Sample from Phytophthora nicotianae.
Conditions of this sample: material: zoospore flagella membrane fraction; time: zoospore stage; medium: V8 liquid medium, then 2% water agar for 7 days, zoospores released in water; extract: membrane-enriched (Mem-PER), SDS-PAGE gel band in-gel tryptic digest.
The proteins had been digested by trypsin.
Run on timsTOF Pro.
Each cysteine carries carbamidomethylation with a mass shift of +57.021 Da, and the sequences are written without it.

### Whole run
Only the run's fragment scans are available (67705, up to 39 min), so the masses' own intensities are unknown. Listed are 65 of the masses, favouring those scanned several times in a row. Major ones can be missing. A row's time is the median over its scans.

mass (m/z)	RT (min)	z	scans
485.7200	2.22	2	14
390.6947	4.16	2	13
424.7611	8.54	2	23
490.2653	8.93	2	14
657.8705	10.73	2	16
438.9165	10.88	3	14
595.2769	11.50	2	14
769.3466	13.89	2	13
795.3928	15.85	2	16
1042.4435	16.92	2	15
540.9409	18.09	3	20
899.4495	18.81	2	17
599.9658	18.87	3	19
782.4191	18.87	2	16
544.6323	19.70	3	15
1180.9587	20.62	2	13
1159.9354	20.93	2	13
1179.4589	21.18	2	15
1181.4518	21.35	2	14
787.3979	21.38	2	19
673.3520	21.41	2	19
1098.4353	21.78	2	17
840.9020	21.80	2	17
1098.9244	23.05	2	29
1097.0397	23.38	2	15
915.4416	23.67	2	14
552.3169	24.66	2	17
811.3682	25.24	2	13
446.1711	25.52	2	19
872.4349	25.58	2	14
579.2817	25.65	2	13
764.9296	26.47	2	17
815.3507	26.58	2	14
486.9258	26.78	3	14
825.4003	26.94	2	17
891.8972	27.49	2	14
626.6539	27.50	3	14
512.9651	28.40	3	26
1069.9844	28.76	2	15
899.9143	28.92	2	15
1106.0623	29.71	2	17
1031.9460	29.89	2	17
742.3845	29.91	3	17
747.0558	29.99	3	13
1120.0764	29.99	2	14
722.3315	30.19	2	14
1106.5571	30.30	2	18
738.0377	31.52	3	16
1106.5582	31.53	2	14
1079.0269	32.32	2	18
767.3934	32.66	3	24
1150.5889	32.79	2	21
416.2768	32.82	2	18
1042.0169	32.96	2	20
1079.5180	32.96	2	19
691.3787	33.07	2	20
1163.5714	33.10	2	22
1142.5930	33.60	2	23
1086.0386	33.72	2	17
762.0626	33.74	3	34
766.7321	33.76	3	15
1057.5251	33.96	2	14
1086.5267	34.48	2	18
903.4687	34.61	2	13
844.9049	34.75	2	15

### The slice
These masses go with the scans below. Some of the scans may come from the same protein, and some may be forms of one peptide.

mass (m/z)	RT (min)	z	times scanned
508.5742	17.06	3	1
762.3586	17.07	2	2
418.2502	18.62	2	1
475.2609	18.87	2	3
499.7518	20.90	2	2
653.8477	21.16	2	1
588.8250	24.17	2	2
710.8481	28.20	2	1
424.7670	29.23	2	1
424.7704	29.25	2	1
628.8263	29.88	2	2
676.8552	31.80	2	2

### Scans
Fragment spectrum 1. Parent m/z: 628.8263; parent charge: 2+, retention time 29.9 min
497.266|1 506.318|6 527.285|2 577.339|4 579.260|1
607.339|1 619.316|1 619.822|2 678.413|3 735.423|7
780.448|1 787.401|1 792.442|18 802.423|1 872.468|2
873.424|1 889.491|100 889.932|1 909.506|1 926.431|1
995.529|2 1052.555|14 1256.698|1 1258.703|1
Proposed sequence: GFYPGGTAIAFR (confidence 99%)
Protein: Mitochondrial DNA replication protein YHM2 (AM587_10017517, W2LNE2)
Fragment assignments:
506.318	y4+
577.339	y5+
579.260	b6+
619.822	precursor-H2O++
735.423	y7+
792.442	y8+
872.468	y9-NH3+
889.491	y9+
1052.555	y10+

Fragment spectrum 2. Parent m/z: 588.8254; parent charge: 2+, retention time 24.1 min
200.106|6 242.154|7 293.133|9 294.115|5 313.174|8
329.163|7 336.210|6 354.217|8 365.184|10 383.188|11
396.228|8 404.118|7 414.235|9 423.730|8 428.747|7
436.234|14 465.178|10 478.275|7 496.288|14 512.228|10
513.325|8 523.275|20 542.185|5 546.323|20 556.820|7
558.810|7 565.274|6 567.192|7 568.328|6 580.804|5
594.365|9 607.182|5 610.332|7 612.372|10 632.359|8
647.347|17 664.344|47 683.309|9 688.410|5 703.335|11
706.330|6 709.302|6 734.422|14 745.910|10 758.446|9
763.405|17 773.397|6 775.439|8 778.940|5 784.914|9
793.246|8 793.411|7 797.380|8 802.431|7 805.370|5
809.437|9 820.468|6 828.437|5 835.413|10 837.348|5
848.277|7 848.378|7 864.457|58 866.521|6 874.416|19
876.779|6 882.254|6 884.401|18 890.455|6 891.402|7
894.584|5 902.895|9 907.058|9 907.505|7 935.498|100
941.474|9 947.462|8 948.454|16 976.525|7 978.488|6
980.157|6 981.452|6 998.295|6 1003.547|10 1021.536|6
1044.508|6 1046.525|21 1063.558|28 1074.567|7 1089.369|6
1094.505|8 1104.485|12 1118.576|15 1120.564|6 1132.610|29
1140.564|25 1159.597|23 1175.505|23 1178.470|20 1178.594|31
Proposed sequence: LQATVVEGFGR (confidence 99%)
Protein: riboflavin kinase (AM587_10012853, W2HYD6)
Fragment assignments:
242.154	b2+
396.228	b4-H2O+
414.235	b4+
423.730	y8-H2O++
436.234	y4+
523.275	y10-H2O++
565.274	y5+
594.365	b6-H2O+
612.372	b6+
664.344	y6+
763.405	y7+
864.457	y8+
935.498	y9+
1046.525	y10-NH3+
1063.558	y10+

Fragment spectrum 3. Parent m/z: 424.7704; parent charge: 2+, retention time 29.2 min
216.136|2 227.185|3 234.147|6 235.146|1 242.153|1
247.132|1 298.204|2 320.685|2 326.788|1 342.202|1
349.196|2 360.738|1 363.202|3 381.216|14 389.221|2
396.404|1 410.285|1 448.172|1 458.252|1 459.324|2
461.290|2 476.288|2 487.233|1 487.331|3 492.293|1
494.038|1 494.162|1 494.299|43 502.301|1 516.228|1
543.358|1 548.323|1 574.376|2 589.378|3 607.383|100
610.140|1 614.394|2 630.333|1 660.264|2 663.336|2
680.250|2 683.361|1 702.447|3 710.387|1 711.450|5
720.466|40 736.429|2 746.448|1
Proposed sequence: GAILLFSK (confidence 99%)
Protein: Mitochondrial DNA replication protein YHM2 (AM587_10017517, W2LNE2)
Fragment assignments:
216.136	y2-H2O+
234.147	y2+
242.153	b3+
360.738	y6++
363.202	y3-H2O+
381.216	y3+
476.288	y4-H2O+
487.331	int. ILLF
494.299	y4+
589.378	y5-H2O+
607.383	y5+
702.447	y6-H2O+
720.466	y6+

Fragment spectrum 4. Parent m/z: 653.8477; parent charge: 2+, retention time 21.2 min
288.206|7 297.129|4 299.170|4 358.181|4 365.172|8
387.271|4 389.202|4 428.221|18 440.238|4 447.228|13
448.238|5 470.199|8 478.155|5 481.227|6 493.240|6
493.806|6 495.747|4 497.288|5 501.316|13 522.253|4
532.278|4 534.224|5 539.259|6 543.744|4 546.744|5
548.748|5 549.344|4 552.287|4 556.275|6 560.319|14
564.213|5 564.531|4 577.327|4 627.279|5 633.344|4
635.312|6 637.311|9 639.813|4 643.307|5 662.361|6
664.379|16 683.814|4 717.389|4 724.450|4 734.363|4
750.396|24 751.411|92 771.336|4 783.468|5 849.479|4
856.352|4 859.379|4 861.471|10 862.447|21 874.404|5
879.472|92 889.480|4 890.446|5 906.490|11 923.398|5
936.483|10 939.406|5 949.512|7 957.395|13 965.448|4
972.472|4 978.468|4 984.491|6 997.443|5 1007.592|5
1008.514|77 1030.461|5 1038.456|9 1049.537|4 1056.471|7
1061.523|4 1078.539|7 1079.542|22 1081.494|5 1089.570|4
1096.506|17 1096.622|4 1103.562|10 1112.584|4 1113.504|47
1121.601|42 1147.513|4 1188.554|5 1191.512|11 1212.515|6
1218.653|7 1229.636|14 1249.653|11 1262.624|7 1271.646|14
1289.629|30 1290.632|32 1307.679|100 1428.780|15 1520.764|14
Proposed sequence: GQLEQSYNVLR (confidence 99%)
Protein: Glucosidase 2 subunit beta (L914_08090, W2NF09)
Fragment assignments:
288.206	y2+
299.170	b3+
387.271	y3+
428.221	b4+
440.238	y7++
501.316	y4+
556.275	b5+
643.307	b6+
664.379	y5+
751.411	y6+
861.471	y7-H2O+
862.447	y7-NH3+
879.472	y7+
1008.514	y8+
1121.601	y9+
1249.653	y10+

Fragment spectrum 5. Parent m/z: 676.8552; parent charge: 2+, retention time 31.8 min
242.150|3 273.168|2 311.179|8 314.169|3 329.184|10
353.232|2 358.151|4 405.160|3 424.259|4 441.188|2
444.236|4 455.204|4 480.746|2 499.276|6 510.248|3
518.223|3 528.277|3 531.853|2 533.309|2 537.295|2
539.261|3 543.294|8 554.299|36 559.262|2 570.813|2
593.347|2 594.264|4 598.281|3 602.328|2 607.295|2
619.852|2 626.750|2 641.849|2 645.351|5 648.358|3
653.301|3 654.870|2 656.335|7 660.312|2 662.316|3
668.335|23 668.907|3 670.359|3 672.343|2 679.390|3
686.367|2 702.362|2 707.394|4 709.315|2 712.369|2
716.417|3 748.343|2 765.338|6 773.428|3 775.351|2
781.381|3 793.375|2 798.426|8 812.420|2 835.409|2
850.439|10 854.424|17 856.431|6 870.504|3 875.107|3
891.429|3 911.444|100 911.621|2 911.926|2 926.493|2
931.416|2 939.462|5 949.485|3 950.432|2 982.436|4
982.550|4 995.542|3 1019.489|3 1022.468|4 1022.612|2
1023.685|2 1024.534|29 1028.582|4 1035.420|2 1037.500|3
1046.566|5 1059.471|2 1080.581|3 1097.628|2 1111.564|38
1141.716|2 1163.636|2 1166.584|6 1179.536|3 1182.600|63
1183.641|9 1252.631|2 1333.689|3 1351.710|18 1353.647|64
Proposed sequence: AVASIGWNPYFK (confidence 99%)
Protein: riboflavin kinase (AM587_10012853, W2HYD6)
Fragment assignments:
242.150	b3+
329.184	b4+
358.151	int. GWN
424.259	b5-H2O+
455.204	int. GWNP
554.299	y4+
854.424	y6+
911.444	y7+
1024.534	y8+
1111.564	y9+
1182.600	y10+

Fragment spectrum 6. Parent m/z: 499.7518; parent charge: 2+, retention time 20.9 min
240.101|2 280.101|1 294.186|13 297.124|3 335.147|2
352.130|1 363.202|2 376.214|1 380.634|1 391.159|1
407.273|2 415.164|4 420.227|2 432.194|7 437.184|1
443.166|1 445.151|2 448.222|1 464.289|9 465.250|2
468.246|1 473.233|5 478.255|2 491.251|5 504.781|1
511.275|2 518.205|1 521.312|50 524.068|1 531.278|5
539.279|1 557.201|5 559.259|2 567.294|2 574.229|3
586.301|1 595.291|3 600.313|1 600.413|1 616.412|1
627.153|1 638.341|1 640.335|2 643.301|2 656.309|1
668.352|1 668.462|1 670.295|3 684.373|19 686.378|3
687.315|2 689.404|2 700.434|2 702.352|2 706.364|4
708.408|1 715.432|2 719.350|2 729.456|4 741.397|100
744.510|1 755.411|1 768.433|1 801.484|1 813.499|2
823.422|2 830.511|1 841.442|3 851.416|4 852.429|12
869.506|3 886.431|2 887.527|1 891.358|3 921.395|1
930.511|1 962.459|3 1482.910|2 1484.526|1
Proposed sequence: EQGYGGLFK (confidence 99%)
Protein: Mitochondrial DNA replication protein YHM2 (AM587_10017517, W2LNE2)
Fragment assignments:
240.101	b2-H2O+
294.186	y2+
297.124	b3-H2O+
407.273	y3+
464.289	y4+
521.312	y5+
574.229	b6-H2O+
684.373	y6+
687.315	b7-H2O+
741.397	y7+
852.429	y8-NH3+

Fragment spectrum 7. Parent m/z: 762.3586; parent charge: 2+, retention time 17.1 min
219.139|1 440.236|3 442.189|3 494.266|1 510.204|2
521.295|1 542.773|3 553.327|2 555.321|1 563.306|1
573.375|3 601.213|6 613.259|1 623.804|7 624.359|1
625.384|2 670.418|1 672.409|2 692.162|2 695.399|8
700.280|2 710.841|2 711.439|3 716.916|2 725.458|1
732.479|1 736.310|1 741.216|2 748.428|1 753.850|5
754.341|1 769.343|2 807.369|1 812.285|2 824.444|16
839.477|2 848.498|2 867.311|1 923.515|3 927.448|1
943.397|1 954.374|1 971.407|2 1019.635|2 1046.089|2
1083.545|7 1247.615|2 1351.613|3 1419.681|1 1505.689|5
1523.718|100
Proposed sequence: NYYCVEAAIHQR (confidence 99%)
Protein: 40S ribosomal protein S26 (AM587_10015411, W2L091)
Fragment assignments:
440.236	y3+
553.327	y4+
601.213	b4+
623.804	y10++
624.359	y5+
695.399	y6+
700.280	b5+
753.850	precursor-NH3++
824.444	y7+
923.515	y8+
954.374	b8-NH3+
971.407	b8+
1083.545	y9+
1523.718	precursor+

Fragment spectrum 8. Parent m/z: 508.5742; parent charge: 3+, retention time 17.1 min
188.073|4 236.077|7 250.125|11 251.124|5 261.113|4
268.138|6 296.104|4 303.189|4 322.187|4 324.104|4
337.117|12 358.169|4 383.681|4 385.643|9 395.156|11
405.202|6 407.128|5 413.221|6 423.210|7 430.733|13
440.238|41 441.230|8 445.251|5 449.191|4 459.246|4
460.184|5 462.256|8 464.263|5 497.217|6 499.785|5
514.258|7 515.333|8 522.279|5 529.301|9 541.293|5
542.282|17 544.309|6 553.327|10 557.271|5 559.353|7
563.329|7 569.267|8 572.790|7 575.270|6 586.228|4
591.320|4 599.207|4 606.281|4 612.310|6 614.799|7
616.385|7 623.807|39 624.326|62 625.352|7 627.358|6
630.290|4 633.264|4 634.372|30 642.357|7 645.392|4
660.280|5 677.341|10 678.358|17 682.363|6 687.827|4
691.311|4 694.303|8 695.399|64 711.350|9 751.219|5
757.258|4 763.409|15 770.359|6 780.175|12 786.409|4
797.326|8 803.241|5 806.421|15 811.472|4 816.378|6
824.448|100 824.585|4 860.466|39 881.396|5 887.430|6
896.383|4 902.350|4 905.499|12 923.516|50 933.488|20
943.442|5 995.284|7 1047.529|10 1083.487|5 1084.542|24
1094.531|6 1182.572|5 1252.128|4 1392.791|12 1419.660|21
The same neutral mass as scan 7, in a different charge state and at about the same time. The peaks in common include that scan's y3+, y4+, y6+, y7+, y8+ and y10++.
Proposed sequence: NYYCVEAAIHQR (confidence 99%)
Protein: 40S ribosomal protein S26 (AM587_10015411, W2L091)
Fragment assignments:
250.125	a2+
423.210	y3-NH3+
440.238	y3+
462.256	y8++
542.282	y9++
553.327	y4+
614.799	y10-H2O++
623.807	y10++
678.358	y6-NH3+
695.399	y6+
806.421	y7-H2O+
824.448	y7+
905.499	y8-H2O+
923.516	y8+

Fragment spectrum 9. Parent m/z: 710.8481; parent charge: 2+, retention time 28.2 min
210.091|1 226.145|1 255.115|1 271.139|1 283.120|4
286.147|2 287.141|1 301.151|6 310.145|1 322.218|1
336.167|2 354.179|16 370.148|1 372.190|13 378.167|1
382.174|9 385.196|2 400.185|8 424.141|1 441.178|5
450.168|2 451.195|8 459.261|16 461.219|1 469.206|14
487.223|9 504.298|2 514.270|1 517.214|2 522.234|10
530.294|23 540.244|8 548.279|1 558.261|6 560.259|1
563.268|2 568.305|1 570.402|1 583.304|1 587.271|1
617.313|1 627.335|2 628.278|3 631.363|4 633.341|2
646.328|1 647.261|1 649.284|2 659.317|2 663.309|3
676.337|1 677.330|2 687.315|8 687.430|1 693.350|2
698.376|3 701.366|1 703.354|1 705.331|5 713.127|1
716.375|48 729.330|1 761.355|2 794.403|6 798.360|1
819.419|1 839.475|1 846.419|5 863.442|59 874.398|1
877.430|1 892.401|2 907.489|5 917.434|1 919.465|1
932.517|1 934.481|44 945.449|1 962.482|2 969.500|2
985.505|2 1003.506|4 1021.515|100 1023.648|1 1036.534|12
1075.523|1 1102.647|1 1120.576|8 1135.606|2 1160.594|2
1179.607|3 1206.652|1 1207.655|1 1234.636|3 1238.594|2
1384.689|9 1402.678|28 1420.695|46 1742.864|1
Proposed sequence: EGGGVSAFWAGTGPK (confidence 99%)
Protein: Mitochondrial DNA replication protein YHM2 (AM587_10017517, W2LNE2)
Fragment assignments:
271.139	int. GGGV
301.151	int. GGVS
372.190	a5+
382.174	b5-H2O+
400.185	b5+
459.261	y5+
469.206	b6-H2O+
487.223	b6+
530.294	y6+
540.244	b7-H2O+
558.261	b7+
646.328	y14++
677.330	a8+
687.315	b8-H2O+
698.376	y7-H2O+
705.331	b8+
716.375	y7+
846.419	y8-NH3+
863.442	y8+
934.481	y9+
1003.506	y10-H2O+
1021.515	y10+
1120.576	y11+
1160.594	y12-NH3+
1234.636	y13+
1420.695	precursor+
Apparently also in the isolation window: VDAVELYQDQLK (2+, m/z 710.88): b6+ 627.335, y6+ 794.403, y7+ 907.489, y8+ 1036.534, y9+ 1135.606

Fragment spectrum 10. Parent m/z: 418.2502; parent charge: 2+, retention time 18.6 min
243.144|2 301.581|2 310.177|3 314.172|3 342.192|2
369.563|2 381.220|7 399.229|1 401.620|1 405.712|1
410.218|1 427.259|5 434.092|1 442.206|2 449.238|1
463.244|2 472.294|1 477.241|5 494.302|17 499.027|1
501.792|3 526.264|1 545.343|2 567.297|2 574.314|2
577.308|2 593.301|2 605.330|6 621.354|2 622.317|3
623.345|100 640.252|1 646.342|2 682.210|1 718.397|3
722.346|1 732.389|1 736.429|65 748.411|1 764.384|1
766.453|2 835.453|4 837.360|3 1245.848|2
Proposed sequence: VIELAYK (confidence 95%)
Protein: Glucan 1 (AM587_10014059, A0A0W8C755)
Fragment assignments:
310.177	y2+
314.172	int. ELA
381.220	y3+
427.259	int. IELA
477.241	int. ELAY
494.302	y4+
605.330	y5-H2O+
623.345	y5+
736.429	y6+

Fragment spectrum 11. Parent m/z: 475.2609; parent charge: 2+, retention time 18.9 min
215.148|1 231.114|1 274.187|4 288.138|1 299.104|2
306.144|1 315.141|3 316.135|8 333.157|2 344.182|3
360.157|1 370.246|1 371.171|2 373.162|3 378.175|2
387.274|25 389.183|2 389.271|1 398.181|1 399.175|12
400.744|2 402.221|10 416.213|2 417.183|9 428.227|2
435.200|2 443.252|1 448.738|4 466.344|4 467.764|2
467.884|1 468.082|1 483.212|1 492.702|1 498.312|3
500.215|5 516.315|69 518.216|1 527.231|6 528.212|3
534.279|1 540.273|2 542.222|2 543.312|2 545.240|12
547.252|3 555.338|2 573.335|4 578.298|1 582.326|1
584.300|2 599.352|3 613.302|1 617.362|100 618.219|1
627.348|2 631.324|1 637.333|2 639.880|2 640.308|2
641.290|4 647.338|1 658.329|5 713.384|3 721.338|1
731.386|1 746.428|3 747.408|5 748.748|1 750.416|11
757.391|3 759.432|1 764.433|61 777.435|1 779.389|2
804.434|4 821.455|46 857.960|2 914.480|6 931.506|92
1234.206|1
Proposed sequence: QGFTEIVR (confidence 99%)
Protein: Mitochondrial DNA replication protein YHM2 (AM587_10017517, W2LNE2)
Fragment assignments:
274.187	y2+
288.138	int. GFT-H2O
306.144	int. GFT
316.135	b3-NH3+
333.157	b3+
344.182	int. TEI
370.246	y3-NH3+
387.274	y3+
402.221	y7-H2O++
417.183	b4-NH3+
443.252	int. TEIV
498.312	y4-H2O+
516.315	y4+
545.240	b5-H2O+
599.352	y5-H2O+
617.362	y5+
658.329	b6-H2O+
746.428	y6-H2O+
747.408	y6-NH3+
757.391	b7-H2O+
764.433	y6+
804.434	y7-NH3+
821.455	y7+

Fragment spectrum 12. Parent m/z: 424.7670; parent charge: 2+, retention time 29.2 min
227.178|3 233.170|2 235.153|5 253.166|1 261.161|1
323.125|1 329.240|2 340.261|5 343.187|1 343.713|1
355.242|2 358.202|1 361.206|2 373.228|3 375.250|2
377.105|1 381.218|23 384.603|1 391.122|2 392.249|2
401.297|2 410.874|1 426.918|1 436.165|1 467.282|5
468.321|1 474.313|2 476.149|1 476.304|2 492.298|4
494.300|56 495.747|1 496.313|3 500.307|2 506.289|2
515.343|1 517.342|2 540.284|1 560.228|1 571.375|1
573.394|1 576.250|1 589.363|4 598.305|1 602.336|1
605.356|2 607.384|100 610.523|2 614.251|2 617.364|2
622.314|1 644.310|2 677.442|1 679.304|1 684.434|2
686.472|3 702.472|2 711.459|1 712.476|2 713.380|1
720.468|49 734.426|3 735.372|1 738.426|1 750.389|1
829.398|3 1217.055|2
The same precursor as scan 3 and at about the same time. The peaks in common include that scan's y3+, y4+, y5+ and y6+.
Proposed sequence: GAILLFSK (confidence 90%)
Protein: Mitochondrial DNA replication protein YHM2 (AM587_10017517, W2LNE2)
Fragment assignments:
227.178	int. IL
261.161	int. LF
340.261	int. ILL
381.218	y3+
468.321	b5+
494.300	y4+
607.384	y5+
720.468	y6+

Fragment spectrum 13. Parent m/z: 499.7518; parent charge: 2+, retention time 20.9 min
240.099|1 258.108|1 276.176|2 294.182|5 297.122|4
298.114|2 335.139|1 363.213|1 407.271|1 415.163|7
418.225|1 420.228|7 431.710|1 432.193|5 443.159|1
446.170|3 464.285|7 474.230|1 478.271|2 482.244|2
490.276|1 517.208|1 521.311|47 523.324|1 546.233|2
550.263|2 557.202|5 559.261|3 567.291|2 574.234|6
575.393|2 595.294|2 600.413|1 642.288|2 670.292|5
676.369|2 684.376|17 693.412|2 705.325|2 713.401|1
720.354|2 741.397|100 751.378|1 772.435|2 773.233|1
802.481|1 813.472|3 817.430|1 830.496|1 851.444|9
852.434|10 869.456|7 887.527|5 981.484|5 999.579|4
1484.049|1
The same precursor as scan 6 and at about the same time. Recurring here: scan 6's y2+, y3+, y4+, y5+, y6+ and y7+.
Proposed sequence: EQGYGGLFK (confidence 99%)
Protein: Mitochondrial DNA replication protein YHM2 (AM587_10017517, W2LNE2)
Fragment assignments:
240.099	b2-H2O+
258.108	b2+
294.182	y2+
297.122	b3-H2O+
335.139	int. GYGG
407.271	y3+
464.285	y4+
517.208	b5-H2O+
521.311	y5+
574.234	b6-H2O+
684.376	y6+
705.325	b7+
741.397	y7+
852.434	y8-NH3+
869.456	y8+

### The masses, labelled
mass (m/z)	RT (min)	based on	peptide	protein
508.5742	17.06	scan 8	NYYCVEAAIHQR	40S ribosomal protein S26 (W2L091)
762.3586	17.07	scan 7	NYYCVEAAIHQR	40S ribosomal protein S26 (W2L091)
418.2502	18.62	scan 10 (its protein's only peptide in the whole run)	VIELAYK	Glucan 1 (A0A0W8C755) (rests on one peptide)
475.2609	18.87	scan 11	QGFTEIVR	Mitochondrial DNA replication protein YHM2 (W2LNE2)
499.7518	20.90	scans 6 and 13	EQGYGGLFK	Mitochondrial DNA replication protein YHM2 (W2LNE2)
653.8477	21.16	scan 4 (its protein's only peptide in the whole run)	GQLEQSYNVLR	Glucosidase 2 subunit beta (W2NF09) (rests on one peptide)
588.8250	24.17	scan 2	LQATVVEGFGR	riboflavin kinase (W2HYD6)
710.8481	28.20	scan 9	EGGGVSAFWAGTGPK	Mitochondrial DNA replication protein YHM2 (W2LNE2)
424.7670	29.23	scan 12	GAILLFSK	Mitochondrial DNA replication protein YHM2 (W2LNE2)
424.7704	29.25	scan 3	GAILLFSK	Mitochondrial DNA replication protein YHM2 (W2LNE2)
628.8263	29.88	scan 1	GFYPGGTAIAFR	Mitochondrial DNA replication protein YHM2 (W2LNE2)
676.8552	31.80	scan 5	AVASIGWNPYFK	riboflavin kinase (W2HYD6)

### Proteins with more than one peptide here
- Scans 1, 3, 6, 9, 11, 12 and 13: 5 peptides of Mitochondrial DNA replication protein YHM2 (AM587_10017517, W2LNE2). These scans cover residues 59-73, 81-88, 155-166, 175-182 and 249-257 of its 292 residues.
- Scans 2 and 5: 2 peptides of riboflavin kinase (AM587_10012853, W2HYD6). These scans cover residues 12-22 and 65-76 of its 149 residues.